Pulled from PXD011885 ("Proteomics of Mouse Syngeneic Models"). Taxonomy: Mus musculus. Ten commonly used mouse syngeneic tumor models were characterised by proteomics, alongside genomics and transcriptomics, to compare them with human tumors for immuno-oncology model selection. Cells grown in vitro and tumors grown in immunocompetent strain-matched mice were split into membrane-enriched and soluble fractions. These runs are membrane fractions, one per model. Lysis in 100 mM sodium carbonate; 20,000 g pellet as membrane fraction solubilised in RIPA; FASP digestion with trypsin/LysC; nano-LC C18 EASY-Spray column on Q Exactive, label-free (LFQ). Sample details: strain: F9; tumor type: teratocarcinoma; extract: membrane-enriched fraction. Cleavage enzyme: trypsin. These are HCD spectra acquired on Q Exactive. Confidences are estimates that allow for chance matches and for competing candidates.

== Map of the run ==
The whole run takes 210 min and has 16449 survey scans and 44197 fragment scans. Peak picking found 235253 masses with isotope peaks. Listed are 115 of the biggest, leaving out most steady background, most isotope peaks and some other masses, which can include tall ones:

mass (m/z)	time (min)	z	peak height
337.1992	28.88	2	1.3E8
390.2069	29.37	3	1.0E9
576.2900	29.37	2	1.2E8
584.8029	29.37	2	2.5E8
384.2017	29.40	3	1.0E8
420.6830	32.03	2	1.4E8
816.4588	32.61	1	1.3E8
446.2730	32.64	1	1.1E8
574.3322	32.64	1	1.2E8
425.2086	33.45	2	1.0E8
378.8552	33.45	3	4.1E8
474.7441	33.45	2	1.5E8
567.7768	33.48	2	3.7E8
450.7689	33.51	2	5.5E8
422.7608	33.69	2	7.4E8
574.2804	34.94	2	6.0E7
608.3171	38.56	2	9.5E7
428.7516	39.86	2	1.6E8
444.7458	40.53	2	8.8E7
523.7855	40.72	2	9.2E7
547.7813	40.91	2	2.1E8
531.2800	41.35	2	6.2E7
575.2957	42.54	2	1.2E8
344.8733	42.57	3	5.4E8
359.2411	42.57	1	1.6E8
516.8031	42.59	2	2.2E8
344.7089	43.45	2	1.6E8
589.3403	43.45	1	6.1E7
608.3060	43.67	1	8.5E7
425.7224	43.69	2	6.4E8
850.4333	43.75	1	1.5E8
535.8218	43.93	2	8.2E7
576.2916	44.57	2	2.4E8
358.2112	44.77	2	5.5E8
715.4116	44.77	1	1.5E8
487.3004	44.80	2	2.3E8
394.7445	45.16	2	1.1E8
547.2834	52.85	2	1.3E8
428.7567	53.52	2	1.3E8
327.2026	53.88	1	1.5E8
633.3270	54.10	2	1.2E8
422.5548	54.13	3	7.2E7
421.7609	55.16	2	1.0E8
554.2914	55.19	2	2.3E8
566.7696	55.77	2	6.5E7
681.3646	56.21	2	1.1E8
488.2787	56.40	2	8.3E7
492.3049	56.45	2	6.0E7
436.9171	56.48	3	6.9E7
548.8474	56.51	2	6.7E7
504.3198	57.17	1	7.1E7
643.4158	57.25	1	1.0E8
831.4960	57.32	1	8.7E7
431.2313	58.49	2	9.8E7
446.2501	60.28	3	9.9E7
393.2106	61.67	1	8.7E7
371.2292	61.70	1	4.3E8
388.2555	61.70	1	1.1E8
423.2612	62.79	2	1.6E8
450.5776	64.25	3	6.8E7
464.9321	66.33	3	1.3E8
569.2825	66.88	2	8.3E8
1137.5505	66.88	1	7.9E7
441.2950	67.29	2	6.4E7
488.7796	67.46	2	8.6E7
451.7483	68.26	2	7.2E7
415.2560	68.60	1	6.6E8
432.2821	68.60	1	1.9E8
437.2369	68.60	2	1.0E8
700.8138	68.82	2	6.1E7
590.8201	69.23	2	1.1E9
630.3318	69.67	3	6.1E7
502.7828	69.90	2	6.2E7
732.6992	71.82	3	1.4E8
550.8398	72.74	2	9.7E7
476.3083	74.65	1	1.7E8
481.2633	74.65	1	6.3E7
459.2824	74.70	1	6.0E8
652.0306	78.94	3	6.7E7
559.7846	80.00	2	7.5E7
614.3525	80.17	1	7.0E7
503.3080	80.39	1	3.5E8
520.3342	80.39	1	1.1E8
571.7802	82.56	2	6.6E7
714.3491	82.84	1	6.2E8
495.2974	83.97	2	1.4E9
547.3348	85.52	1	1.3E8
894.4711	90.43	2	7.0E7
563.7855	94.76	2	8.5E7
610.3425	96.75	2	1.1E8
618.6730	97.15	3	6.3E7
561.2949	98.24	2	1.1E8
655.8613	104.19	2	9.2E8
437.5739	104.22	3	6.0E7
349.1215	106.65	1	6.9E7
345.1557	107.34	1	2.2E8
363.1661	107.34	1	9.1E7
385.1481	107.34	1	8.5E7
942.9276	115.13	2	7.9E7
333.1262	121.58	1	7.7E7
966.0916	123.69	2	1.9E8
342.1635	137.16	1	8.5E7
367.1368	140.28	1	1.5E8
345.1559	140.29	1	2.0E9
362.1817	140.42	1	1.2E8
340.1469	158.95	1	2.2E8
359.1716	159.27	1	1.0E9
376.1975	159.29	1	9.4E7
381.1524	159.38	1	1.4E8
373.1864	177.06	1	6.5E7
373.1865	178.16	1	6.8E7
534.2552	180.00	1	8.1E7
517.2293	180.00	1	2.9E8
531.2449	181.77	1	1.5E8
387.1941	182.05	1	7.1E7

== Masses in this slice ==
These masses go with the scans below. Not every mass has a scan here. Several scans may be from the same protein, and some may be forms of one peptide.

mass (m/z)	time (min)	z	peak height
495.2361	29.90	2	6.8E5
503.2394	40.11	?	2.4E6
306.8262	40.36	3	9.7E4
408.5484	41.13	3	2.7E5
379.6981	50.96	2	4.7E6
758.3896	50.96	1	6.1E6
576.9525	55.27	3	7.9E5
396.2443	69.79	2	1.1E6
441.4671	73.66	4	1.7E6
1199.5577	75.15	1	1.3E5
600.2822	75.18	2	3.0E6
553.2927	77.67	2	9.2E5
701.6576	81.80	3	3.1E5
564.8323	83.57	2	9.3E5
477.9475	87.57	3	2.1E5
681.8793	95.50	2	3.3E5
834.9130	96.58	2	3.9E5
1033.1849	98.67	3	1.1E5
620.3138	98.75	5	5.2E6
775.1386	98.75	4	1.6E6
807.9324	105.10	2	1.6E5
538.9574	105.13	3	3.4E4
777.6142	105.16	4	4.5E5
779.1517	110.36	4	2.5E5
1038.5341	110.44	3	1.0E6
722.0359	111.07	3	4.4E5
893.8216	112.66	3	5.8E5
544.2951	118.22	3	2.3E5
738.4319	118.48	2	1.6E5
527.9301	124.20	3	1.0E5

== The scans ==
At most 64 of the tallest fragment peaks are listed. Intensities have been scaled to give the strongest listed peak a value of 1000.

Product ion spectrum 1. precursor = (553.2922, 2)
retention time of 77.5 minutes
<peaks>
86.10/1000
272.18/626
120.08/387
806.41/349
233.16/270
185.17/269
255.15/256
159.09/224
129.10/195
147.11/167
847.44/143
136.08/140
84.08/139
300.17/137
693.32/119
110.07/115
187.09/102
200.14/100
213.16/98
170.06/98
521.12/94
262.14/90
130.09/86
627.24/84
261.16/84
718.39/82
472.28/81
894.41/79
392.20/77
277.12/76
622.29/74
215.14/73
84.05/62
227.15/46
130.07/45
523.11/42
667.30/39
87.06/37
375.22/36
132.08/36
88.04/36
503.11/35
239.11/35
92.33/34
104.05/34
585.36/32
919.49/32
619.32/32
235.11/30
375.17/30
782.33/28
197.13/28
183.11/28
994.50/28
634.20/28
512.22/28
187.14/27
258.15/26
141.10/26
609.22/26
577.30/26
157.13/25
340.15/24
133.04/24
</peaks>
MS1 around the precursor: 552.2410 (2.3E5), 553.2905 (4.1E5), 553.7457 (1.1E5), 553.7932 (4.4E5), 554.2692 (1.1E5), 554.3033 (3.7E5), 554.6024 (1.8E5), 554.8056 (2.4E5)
What each peak is: imm(E-18) (84.05); imm(K-17) (84.08); imm(L/I) (86.10); imm(N) (87.06); imm(M) (104.05); y1-18 (129.10); y1-17 (130.09); y1 (147.11); imm(W) (159.09); a2 (272.18); b2 (300.17); y3-17 (375.17); y3 (392.20); y5 (622.29); y6 (693.32); y7 (806.41); y8 (919.49)
Best match: WIIATENMK
Posterior probability: 99%
Next best: none found
From: Large ribosomal subunit protein uL2m (Mrpl2, Q9D773)

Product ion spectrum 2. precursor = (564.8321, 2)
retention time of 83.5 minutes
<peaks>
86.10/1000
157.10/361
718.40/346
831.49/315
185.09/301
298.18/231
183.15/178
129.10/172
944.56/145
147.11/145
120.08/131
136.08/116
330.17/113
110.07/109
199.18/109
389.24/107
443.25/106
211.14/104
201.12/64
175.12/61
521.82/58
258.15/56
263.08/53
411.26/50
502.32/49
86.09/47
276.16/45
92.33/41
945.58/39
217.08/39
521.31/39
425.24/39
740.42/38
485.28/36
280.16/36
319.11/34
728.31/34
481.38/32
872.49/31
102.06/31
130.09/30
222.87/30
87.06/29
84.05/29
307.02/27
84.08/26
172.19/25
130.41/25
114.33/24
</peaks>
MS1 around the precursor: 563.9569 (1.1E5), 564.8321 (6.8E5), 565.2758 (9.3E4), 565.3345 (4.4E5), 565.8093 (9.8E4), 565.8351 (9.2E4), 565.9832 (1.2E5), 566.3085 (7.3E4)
What each peak is: imm(E-18) (84.05); imm(K-17) (84.08); imm(L/I) (86.10); imm(E) (102.06); y1-18 (129.10); y1-17 (130.09); y1 (147.11); a2 (157.10); PI-28 internal (183.15); b2 (185.09); IS internal (201.12); PI internal (211.14); SE internal (217.08); y2-18 (258.15); y2 (276.16); b3-18 (280.16); b3 (298.18); ISE internal (330.17); y3 (389.24); b4 (411.26); IISE internal (443.25); y4 (502.32); y9^2 (521.31); y6 (718.40); b7 (740.42); y7 (831.49); y8 (944.56)
Best match: SPIISEIIEK
Posterior probability: 99%
Next best: none found
From: Complex I assembly factor TMEM126B, mitochondrial (Tmem126b, Q9D1R1)

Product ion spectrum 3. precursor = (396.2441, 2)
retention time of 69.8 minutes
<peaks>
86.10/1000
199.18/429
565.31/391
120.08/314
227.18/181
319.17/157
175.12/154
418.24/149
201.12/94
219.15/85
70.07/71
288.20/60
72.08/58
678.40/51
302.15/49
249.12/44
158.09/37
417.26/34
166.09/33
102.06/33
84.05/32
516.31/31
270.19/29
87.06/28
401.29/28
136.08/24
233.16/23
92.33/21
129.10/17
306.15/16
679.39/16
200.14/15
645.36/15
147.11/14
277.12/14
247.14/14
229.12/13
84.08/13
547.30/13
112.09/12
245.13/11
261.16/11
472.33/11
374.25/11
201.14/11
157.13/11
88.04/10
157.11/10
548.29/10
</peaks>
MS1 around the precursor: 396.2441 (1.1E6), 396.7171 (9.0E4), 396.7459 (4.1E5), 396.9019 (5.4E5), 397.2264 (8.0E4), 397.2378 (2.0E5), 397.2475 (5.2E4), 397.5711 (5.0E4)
What each peak is: imm(V) (72.08); imm(L/I) (86.10); imm(R-17) (112.09); imm(F) (120.08); y1-18 (157.11); y1-17 (158.09); y1 (175.12); a2 (199.18); FV-28 internal (219.15); b2 (227.18); LF-28 internal (233.16); y2-17 (245.13); FV internal (247.14); LF internal (261.16); y3-17 (302.15); y3 (319.17); b3 (374.25); y4 (418.24); y5-18 (547.30); y5 (565.31); y6 (678.40)
Best match: LLFVGSR
Posterior probability: 99%
Next best: none found
From: Y+L amino acid transporter 1 (Slc7a7, Q9Z1K8)

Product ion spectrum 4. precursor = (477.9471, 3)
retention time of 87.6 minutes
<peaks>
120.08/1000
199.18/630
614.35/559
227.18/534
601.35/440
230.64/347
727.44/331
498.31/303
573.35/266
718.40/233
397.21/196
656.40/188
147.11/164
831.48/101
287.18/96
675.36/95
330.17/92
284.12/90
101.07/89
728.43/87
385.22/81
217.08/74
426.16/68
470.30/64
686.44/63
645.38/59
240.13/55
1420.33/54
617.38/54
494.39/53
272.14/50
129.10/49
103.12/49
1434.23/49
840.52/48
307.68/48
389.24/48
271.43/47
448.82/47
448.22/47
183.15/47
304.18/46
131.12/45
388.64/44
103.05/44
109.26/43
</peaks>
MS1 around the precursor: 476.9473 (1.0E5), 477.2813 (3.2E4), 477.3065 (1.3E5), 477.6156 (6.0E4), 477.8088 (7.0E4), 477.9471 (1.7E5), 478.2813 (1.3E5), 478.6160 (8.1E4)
Against scan 2, the neutral mass is about 303.17 Da heavier. Recurring here: scan 2's y1, y3, y6 and y7. Shifted by that mass: that scan's b3 to 601.35 (b5 here).
What each peak is: imm(F) (120.08); y1-18 (129.10); y1 (147.11); b2 (304.18); ISE internal (330.17); y3 (389.24); a5 (573.35); b5 (601.35); y6 (718.40); y7 (831.48)
Best match: FRSPIISEIIEK
Posterior probability: 90%
Next best: none found
From: Complex I assembly factor TMEM126B, mitochondrial (Tmem126b, Q9D1R1)

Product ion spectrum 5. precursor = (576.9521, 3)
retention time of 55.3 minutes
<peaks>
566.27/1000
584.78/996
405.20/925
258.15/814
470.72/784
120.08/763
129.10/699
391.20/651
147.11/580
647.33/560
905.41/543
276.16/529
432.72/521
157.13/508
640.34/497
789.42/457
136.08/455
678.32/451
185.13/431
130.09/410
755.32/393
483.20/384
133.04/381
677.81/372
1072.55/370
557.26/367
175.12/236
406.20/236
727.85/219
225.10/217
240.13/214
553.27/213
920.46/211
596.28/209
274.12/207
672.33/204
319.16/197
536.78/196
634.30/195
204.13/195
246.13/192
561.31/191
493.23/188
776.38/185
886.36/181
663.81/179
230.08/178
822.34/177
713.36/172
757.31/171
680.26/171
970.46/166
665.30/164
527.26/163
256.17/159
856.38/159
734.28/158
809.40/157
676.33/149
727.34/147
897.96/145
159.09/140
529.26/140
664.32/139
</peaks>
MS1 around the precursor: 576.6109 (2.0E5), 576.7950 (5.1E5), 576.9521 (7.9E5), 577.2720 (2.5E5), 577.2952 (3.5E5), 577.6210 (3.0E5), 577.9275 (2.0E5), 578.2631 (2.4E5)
What each peak is: y1-18 (129.10); y1-17 (130.09); y1 (147.11); imm(W) (159.09); y2-18 (258.15); y2 (276.16); b6^2 (405.20); b7^2 (470.72); b8^2 (527.26); y8^2 (529.26); y4 (561.31); b9^2 (584.78); b5 (672.33); y5 (676.33); b10^2 (677.81); b10^2 13C (678.32); b11^2 (727.34); b11^2 13C (727.85); y6 (789.42); b6 (809.40); y7 (920.46)
Best match: RKEEEHMIDWVEK
Posterior probability: 99%
Next best: none found
From: ATP synthase peripheral stalk subunit b, mitochondrial (Atp5pb, Q9CQQ7)

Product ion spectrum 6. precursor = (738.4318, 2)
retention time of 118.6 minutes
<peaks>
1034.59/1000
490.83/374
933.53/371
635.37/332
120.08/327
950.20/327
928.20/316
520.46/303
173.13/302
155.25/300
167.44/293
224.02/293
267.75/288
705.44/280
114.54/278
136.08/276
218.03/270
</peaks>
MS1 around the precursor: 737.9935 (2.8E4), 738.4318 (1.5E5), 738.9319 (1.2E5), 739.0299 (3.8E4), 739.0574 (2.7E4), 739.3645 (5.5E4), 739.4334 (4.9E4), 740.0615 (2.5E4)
What each peak is: imm(F) (120.08); a2 (173.13); y5 (635.37); y8 (933.53); y9 (1034.59)
Best match: LSLQTLNADIFLK
Posterior probability: 90%
Next best: none found
From: Transmembrane protein 131 (Tmem131, O70472)

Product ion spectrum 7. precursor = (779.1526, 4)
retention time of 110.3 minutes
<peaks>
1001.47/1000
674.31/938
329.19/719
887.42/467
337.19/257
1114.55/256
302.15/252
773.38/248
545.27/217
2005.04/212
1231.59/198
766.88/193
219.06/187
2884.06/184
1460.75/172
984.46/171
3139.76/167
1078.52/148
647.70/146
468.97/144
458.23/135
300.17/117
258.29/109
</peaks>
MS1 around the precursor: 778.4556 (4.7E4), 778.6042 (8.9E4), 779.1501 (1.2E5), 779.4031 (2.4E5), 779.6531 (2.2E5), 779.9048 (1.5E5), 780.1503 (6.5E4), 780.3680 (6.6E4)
What each peak is: b3 (302.15); y3 (329.19); y4 (458.23); y5 (545.27); y6 (674.31); b16^2 (766.88); y7 (773.38); y8 (887.42); y9 (1001.47); y10 (1114.55)
Best match: MAVAAQEGDAHPLGALPVGTLINNVESEPGR
Posterior probability: 90%
Next best: none found
From: Large ribosomal subunit protein uL2m (Mrpl2, Q9D773)

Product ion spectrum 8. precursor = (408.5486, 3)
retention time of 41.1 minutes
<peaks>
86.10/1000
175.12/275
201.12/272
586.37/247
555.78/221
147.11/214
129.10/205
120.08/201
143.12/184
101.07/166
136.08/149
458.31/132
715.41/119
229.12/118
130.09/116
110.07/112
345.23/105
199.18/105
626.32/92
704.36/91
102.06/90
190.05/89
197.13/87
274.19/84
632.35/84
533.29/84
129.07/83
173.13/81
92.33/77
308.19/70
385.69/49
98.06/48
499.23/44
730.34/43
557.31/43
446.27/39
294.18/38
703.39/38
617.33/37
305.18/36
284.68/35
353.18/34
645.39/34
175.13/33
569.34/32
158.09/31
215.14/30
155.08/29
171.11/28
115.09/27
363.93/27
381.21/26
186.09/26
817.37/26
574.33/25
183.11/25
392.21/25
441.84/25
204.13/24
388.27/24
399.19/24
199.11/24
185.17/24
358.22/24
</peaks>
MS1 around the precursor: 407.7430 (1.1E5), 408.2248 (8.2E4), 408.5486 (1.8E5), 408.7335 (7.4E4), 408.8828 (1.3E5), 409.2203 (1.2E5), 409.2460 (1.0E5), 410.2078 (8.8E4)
What each peak is: no assignments
Best match: no reliable match

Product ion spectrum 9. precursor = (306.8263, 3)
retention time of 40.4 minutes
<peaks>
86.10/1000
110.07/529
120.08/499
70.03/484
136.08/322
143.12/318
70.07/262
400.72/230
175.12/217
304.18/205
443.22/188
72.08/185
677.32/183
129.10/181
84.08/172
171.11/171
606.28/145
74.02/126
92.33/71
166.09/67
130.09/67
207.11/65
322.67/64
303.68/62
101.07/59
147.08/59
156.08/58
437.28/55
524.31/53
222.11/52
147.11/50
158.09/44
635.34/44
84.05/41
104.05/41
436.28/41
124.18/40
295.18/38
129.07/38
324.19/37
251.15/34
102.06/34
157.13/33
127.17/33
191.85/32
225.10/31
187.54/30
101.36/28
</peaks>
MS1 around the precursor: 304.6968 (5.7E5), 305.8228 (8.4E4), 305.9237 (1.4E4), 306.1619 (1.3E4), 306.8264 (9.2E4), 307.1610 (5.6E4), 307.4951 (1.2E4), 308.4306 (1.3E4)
What each peak is: imm(L/I) (86.10); a2 (101.07); imm(M) (104.05); imm(H) (110.07); b2 (129.07); imm(Y) (136.08); GL-28 internal (143.12); y1-17 (158.09); GL internal (171.11); y1 (175.12); y3^2 (222.11); b4-18 (295.18); y3 (443.22); y4 (606.28); y5 (677.32)
Best match: AGLAYHMR
Posterior probability: 98%
Next best: none found
From: Zinc finger protein 512 (Znf512, Q69Z99)

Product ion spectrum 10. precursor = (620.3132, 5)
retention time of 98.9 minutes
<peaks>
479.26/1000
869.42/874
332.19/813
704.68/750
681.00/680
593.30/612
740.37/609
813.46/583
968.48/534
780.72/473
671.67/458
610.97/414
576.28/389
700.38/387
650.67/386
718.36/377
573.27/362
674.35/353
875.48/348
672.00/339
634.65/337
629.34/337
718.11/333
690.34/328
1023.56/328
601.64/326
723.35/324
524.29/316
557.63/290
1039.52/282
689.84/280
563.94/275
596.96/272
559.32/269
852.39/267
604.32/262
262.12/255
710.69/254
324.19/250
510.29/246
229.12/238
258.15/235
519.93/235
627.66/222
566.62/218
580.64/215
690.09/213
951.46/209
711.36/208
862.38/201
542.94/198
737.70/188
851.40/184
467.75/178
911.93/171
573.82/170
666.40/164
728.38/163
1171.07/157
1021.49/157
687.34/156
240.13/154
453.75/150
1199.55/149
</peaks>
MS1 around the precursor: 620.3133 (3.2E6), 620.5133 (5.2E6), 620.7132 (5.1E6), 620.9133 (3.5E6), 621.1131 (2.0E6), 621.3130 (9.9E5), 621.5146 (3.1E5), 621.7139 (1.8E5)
What each peak is: b2 (229.12); y4^2 (240.13); y2-17 (258.15); FN internal (262.12); b3-18 (324.19); y3 (332.19); y4 (479.26); y5-17 (576.28); y5 (593.30); b11-18^2 (629.34); b18^3 (710.69); y6-17 (723.35); y6 (740.37); y7-18 (851.40); y7-17 (852.39); y7 (869.42); y15^2 (911.93); y8-17 (951.46); y8 (968.48); b9-18 (1023.56); y9 (1039.52); b20-17^2 (1171.07); y10 (1199.55)
Best match: EVLADRPLFPHVLC[+57.0215]HNC[+57.0215]AVEFNFGQK
Posterior probability: 90%
Next best: none found
From: Heterogeneous nuclear ribonucleoprotein U (Hnrnpu, Q8VEK3)

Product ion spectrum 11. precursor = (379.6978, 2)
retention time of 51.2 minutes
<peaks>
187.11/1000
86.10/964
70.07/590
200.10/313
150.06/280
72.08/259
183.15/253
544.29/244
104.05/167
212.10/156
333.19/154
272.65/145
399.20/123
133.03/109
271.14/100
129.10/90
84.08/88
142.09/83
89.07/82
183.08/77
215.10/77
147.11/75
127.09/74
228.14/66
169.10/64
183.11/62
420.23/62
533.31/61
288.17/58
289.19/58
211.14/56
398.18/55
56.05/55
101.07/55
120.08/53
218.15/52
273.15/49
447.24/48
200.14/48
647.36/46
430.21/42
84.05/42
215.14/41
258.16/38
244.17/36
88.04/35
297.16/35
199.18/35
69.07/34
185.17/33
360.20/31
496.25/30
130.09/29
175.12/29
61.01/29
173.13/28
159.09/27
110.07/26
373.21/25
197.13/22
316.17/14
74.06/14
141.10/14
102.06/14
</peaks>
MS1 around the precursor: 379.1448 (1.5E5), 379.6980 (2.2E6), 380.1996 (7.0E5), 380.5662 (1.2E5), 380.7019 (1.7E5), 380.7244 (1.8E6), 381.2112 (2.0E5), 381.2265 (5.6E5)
What each peak is: imm(P) (70.07); imm(Q-17) (84.05); imm(L/I) (86.10); imm(Q) (101.07); imm(M) (104.05); y1 (150.06); b2-17 (183.08); b2 (200.10); b3 (271.14); AQP internal (297.16); y3 (360.20); b4 (399.20); b5 (496.25)
Best match: AQAQPIM
Posterior probability: 95%
Next best: none found
From: ATP synthase peripheral stalk subunit b, mitochondrial (Atp5pb, Q9CQQ7)

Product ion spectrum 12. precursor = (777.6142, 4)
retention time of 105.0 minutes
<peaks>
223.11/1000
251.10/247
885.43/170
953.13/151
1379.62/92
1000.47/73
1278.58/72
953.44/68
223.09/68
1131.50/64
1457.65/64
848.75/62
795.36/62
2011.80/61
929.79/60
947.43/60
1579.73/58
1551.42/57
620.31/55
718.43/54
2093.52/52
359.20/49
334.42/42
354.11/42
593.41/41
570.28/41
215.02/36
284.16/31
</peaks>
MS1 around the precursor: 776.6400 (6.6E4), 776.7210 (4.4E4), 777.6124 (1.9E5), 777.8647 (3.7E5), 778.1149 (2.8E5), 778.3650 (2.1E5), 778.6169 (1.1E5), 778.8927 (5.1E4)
What each peak is: a2 (223.11); b2 (251.10); y3 (359.20); y5 (620.31); y7 (885.43); y25^3 (953.13); y8 (1000.47); y9 (1131.50); y10 (1278.58); y11 (1379.62); y13 (1579.73)
Best match: SYADQSTLHAEDPLSLTFMDQHNFSPR
Posterior probability: 90%
Next best: none found
From: Receptor-type tyrosine-protein phosphatase kappa (Ptprk, P35822)

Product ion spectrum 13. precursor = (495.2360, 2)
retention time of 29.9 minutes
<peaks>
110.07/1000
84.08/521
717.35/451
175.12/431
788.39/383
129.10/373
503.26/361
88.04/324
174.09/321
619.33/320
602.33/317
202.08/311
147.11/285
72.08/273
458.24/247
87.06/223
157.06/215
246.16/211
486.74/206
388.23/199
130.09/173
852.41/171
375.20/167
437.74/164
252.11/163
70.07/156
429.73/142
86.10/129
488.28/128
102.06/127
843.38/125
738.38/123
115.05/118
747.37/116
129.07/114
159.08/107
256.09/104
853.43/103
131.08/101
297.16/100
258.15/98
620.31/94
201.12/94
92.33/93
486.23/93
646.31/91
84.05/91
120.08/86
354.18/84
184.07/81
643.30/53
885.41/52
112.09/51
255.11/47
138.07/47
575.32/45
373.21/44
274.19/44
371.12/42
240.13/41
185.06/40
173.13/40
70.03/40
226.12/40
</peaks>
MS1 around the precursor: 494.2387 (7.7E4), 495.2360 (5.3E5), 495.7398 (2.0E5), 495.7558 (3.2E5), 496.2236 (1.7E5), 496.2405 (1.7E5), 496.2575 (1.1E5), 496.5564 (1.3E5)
What each peak is: imm(V) (72.08); a1 (87.06); imm(D) (88.04); imm(R-17) (112.09); a2 (174.09); y1 (175.12); b2-18 (184.07); b2-17 (185.06); b2 (202.08); b3-18 (255.11); b3-17 (256.09); y2 (274.19); b4-17 (371.12); y3 (388.23); p-18^2 (486.23); y4 (503.26); y5 (602.33); y6 (717.35); y7 (788.39)
Best match: NSADVDNVR
Posterior probability: 99%
Next best: none found
From: Transmembrane protein 131 (Tmem131, O70472)

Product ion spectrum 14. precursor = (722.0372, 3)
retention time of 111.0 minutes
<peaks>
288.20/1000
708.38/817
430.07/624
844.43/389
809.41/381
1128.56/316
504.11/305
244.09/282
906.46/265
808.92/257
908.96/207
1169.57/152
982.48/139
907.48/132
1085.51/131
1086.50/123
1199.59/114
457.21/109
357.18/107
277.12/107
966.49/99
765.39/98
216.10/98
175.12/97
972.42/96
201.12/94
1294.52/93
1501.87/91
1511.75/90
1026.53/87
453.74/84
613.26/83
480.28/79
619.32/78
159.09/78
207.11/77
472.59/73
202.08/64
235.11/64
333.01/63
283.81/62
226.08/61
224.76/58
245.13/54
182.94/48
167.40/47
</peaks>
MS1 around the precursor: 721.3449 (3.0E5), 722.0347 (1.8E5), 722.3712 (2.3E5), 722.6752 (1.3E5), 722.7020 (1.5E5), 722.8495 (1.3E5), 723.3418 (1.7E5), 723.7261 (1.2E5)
What each peak is: y1 (175.12); b2 (201.12); SN internal (202.08); SF-28 internal (207.11); SF internal (235.11); PF internal (245.13); FE internal (277.12); y2 (288.20); PPFD internal (457.21); y8^2 (480.28); y12^2 (708.38); y13^2 (765.39); y14^2 (808.92); y14^2 13C (809.41); y15^2 (844.43); y16^2 (908.96); y17^2 (982.48)
Best match: LSFEASNPPFDVGRPFDLR
Posterior probability: 99%
Next best: none found
From: Transmembrane protein 131 (Tmem131, O70472)

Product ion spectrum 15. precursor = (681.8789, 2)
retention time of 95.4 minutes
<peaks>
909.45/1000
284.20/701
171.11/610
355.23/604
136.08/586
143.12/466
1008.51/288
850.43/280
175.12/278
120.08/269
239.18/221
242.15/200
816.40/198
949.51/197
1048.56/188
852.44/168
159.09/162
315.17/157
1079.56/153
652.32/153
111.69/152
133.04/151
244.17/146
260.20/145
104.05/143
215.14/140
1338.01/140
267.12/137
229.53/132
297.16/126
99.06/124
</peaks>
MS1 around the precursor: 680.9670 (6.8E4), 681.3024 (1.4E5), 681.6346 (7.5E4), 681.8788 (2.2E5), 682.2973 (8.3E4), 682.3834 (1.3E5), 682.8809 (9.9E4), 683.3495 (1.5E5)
What each peak is: imm(F) (120.08); imm(C(cam)) (133.04); a2 (143.12); b2 (171.11); LT internal (215.14); y2 (244.17); b3 (284.20); AVGS internal (315.17); b4 (355.23); y5 (652.32); y7 (852.44); y8 (909.45); y9 (1008.51); y10 (1079.56)
Best match: AVIAVGSLTC[+57.0215]FPK
Posterior probability: 99%
Next best: none found
From: Transmembrane protein 131 (Tmem131, O70472)

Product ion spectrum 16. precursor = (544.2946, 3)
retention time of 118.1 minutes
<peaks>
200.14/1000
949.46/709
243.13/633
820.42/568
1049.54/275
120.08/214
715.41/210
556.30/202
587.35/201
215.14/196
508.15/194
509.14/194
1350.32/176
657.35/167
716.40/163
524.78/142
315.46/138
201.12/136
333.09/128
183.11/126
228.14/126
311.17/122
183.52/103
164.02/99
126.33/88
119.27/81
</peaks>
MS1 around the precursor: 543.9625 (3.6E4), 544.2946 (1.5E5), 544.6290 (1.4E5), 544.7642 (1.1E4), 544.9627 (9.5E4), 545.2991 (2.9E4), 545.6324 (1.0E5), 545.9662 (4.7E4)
What each peak is: a2 (200.14); LE-28 internal (215.14); b2 (228.14); LE internal (243.13); y4 (556.30); y5 (657.35); y6 (820.42); y7 (949.46)
Best match: NLLELVEYTHMLR
Posterior probability: 90%
Next best: none found
From: V-type proton ATPase 116 kDa subunit a 2 (Atp6v0a2, P15920)

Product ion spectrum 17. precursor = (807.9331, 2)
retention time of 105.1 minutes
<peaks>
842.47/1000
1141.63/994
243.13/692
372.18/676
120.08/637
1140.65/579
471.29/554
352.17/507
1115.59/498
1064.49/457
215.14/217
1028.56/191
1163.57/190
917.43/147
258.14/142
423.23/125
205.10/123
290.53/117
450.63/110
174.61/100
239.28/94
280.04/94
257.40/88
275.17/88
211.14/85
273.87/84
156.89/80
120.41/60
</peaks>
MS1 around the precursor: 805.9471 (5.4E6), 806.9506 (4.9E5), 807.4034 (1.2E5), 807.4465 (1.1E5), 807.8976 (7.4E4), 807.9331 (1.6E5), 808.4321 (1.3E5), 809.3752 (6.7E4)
What each peak is: b3 (258.14); y8 (842.47); y9 (1028.56); y10 (1115.59)
Best match: VSAELSWPSVLSSPR
Posterior probability: 90%
Next best: none found
From: Transmembrane protein 131 (Tmem131, O70472)

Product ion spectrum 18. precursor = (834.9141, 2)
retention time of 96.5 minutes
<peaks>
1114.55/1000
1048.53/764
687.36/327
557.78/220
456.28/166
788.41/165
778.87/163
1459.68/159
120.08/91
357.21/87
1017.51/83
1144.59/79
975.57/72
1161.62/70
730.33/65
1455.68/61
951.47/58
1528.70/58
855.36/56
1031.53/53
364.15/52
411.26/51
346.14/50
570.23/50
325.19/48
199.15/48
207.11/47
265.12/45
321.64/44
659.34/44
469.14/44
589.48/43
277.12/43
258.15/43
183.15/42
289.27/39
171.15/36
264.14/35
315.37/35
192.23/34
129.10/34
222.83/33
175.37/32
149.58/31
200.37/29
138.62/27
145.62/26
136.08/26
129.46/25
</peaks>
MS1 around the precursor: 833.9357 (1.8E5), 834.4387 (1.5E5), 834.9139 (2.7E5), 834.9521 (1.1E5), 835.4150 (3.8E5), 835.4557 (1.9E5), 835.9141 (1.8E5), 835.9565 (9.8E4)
What each peak is: imm(F) (120.08); y1-18 (129.10); imm(Y) (136.08); y6 (687.36); y7 (788.41); y8 (951.47); y9 (1048.53); y10-17 (1144.59); y10 (1161.62)
Best match: GSSFELPYTPSLENK
Posterior probability: 90%
Next best: none found
From: Transmembrane protein 131 (Tmem131, O70472)

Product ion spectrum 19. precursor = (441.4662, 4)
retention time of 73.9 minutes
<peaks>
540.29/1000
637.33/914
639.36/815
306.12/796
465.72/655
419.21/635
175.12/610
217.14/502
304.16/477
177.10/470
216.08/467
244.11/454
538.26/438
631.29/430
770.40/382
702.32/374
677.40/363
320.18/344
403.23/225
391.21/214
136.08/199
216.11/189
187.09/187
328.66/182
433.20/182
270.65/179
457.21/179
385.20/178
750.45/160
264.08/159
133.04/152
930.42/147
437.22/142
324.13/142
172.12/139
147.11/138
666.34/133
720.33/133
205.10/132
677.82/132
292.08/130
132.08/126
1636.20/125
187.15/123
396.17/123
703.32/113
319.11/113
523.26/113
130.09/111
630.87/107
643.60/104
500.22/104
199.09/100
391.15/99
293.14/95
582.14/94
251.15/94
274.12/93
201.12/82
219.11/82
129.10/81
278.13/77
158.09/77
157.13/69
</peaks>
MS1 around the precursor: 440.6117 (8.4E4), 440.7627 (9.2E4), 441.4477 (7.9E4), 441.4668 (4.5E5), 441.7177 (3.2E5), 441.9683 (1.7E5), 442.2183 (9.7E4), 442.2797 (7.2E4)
What each peak is: imm(C(cam)) (133.04); y1-17 (158.09); y1 (175.12); b4^2 (219.11); HL internal (251.15); C[+57.0215]M-28 internal (264.08); y4^2 (270.65); IC[+57.0215] internal (274.12); C[+57.0215]M internal (292.08); y2 (304.16); b3-18 (306.12); y5^2 (320.18); b3 (324.13); C[+57.0215]MV internal (391.15); y3 (403.23); b4-18 (419.21); b4 (437.22); y7-17^2 (457.21); y7^2 (465.72); y4-17 (523.26); y4 (540.29); b6-18 (631.29); y5 (639.36); b7-18 (702.32); b7 (720.33); y6 (770.40); y7 (930.42)
Best match: EGHLPDAIC[+57.0215]MVHVER
Posterior probability: 99%
Next best: none found
From: Y+L amino acid transporter 1 (Slc7a7, Q9Z1K8)

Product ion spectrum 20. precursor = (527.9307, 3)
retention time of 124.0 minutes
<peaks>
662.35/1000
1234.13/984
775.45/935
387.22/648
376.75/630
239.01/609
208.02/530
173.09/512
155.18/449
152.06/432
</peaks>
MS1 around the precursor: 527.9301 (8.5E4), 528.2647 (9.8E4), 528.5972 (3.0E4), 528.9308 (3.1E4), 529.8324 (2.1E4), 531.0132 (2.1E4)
What each peak is: b2 (173.09); y6 (662.35); y7 (775.45)
Best match: TAMSVMADLGDLMVK
Posterior probability: 60%
Next best: another sequence or form 40%
From: 1-acyl-sn-glycerol-3-phosphate acyltransferase beta (Agpat2, Q8K3K7), if the peptide is right

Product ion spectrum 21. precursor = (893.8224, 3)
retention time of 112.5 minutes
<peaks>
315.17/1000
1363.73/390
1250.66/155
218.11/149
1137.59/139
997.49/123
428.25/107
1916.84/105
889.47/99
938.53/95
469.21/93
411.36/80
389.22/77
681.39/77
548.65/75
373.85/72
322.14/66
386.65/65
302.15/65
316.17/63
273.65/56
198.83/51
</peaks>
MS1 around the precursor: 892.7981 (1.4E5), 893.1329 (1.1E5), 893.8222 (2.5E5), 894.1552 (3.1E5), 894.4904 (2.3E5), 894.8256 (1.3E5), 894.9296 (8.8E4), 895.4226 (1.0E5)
What each peak is: y2 (218.11); b3-18 (302.15); y3 (315.17); FLQ internal (389.22); y4 (428.25); PQEN internal (469.21); y7 (681.39); b8 (889.47); y9 (938.53)
Best match: ATFLQISQIPQENSAIKEPGVLPAQ
Posterior probability: 90%
Next best: none found
From: 1-acyl-sn-glycerol-3-phosphate acyltransferase beta (Agpat2, Q8K3K7)

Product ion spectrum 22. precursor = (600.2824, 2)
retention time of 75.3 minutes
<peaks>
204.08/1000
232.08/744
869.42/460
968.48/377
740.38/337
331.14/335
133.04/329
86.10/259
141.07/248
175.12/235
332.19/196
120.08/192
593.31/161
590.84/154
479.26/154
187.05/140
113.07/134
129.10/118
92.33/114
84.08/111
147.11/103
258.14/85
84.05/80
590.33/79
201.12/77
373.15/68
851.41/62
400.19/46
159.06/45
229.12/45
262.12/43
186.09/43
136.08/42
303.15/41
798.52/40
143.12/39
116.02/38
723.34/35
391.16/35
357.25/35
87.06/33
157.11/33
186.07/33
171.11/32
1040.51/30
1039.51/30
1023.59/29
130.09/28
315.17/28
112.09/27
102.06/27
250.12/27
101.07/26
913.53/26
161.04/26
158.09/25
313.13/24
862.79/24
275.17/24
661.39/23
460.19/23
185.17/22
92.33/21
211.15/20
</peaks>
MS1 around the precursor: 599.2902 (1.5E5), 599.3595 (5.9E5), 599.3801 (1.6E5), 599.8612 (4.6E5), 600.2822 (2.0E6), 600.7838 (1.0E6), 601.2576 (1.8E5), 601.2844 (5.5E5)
Against scan 10, the neutral mass is about 1897.98 Da lighter. Shared peaks include scan 10's y3, y4, y5, y6, y7 and y8.
What each peak is: imm(E-18) (84.05); imm(K-17) (84.08); imm(N) (87.06); imm(Q) (101.07); imm(E) (102.06); imm(F) (120.08); y1-18 (129.10); y1-17 (130.09); a1 (133.04); AV-28 internal (143.12); y1 (147.11); GQ-28 internal (158.09); AV internal (171.11); GQ internal (186.09); VE-28 internal (201.12); a2 (204.08); VE internal (229.12); b2 (232.08); y2-17 (258.14); FN internal (262.12); y2 (275.17); a3 (303.15); b3-18 (313.13); y3-17 (315.17); b3 (331.14); y3 (332.19); EFN internal (391.16); b4 (460.19); y4 (479.26); y5 (593.31); y6-17 (723.34); y6 (740.38); y7-18 (851.41); y7 (869.42); y8 (968.48)
Best match: C[+57.0215]AVEFNFGQK
Posterior probability: 99%
Next best: none found
From: Heterogeneous nuclear ribonucleoprotein U (Hnrnpu, Q8VEK3)

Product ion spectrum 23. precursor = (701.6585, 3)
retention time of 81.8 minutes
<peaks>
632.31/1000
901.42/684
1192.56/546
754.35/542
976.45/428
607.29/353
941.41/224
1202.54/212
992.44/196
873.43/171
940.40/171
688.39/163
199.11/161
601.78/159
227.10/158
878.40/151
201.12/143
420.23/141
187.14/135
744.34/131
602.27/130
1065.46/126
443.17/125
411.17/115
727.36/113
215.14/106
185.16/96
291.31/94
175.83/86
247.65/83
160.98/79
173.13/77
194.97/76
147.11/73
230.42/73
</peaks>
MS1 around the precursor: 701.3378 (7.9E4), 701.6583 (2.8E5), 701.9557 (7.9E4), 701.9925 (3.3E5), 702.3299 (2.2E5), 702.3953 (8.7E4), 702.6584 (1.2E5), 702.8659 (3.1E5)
What each peak is: y1 (147.11); PE-28 internal (199.11); PE internal (227.10); b4 (411.17); y3 (420.23); y10^2 (601.78); b6 (607.29); y5 (632.31); b7 (754.35); a8 (873.43); b8 (901.42); y8 (976.45); y10 (1202.54)
Best match: SEHGPVFFPESEQPDC[+57.0215]LK
Posterior probability: 90%
Next best: none found
From: Zinc finger protein 512 (Znf512, Q69Z99)

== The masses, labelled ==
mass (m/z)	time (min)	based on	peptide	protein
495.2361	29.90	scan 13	NSADVDNVR	Tmem131
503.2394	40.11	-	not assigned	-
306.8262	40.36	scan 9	AGLAYHMR	Znf512
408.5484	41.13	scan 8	not assigned	-
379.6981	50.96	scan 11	AQAQPIM	Atp5pb
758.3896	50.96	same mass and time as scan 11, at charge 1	AQAQPIM	Atp5pb
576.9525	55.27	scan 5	RKEEEHMIDWVEK	Atp5pb
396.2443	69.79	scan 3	LLFVGSR	Slc7a7
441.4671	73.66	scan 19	EGHLPDAIC[+57.0215]MVHVER	Slc7a7
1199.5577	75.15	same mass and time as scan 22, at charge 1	C[+57.0215]AVEFNFGQK	Hnrnpu
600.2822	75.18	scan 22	C[+57.0215]AVEFNFGQK	Hnrnpu
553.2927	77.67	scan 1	WIIATENMK	Mrpl2
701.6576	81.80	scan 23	SEHGPVFFPESEQPDC[+57.0215]LK	Znf512
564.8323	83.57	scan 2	SPIISEIIEK	Tmem126b
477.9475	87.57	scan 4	FRSPIISEIIEK	Tmem126b
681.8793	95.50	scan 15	AVIAVGSLTC[+57.0215]FPK	Tmem131
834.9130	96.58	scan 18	GSSFELPYTPSLENK	Tmem131
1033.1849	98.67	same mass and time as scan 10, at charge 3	EVLADRPLFPHVLC[+57.0215]HNC[+57.0215]AVEFNFGQK	Hnrnpu
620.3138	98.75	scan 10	EVLADRPLFPHVLC[+57.0215]HNC[+57.0215]AVEFNFGQK	Hnrnpu
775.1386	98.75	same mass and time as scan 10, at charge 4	EVLADRPLFPHVLC[+57.0215]HNC[+57.0215]AVEFNFGQK	Hnrnpu
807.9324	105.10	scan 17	VSAELSWPSVLSSPR	Tmem131
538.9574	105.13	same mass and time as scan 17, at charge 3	VSAELSWPSVLSSPR	Tmem131
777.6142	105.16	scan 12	SYADQSTLHAEDPLSLTFMDQHNFSPR	Ptprk
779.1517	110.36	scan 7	MAVAAQEGDAHPLGALPVGTLINNVESEPGR	Mrpl2
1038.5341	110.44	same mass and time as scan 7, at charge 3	MAVAAQEGDAHPLGALPVGTLINNVESEPGR	Mrpl2
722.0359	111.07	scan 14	LSFEASNPPFDVGRPFDLR	Tmem131
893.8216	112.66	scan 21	ATFLQISQIPQENSAIKEPGVLPAQ	Agpat2
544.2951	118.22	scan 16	NLLELVEYTHMLR	Atp6v0a2
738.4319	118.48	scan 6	LSLQTLNADIFLK	Tmem131
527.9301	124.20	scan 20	TAMSVMADLGDLMVK (uncertain)	Agpat2, if the peptide is right

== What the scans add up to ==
- Scans 1 and 7: 2 peptides of Large ribosomal subunit protein uL2m (Mrpl2, Q9D773). These scans cover residues 151-159 and 173-203 of its 306 residues.
- Scans 2 and 4: 2 peptides of Complex I assembly factor TMEM126B, mitochondrial (Tmem126b, Q9D1R1). These scans cover residues 48-59 of its 230 residues.
- Scans 3 and 19: 2 peptides of Y+L amino acid transporter 1 (Slc7a7, Q9Z1K8). These scans cover residues 335-356 of its 510 residues.
- Scans 5 and 11: 2 peptides of ATP synthase peripheral stalk subunit b, mitochondrial (Atp5pb, Q9CQQ7). These scans cover residues 209-221 and 250-256 of its 256 residues.
- Scans 6, 13, 14, 15, 17 and 18: 6 peptides of Transmembrane protein 131 (Tmem131, O70472). These scans cover residues 662-674, 818-832, 1152-1170, 1224-1232, 1479-1493 and 1579-1591 of its 1877 residues.
- Scans 9 and 23: 2 peptides of Zinc finger protein 512 (Znf512, Q69Z99). These scans cover residues 303-328 of its 562 residues.
- Scans 10 and 22: 2 peptides of Heterogeneous nuclear ribonucleoprotein U (Hnrnpu, Q8VEK3). These scans cover residues 413-438 of its 800 residues.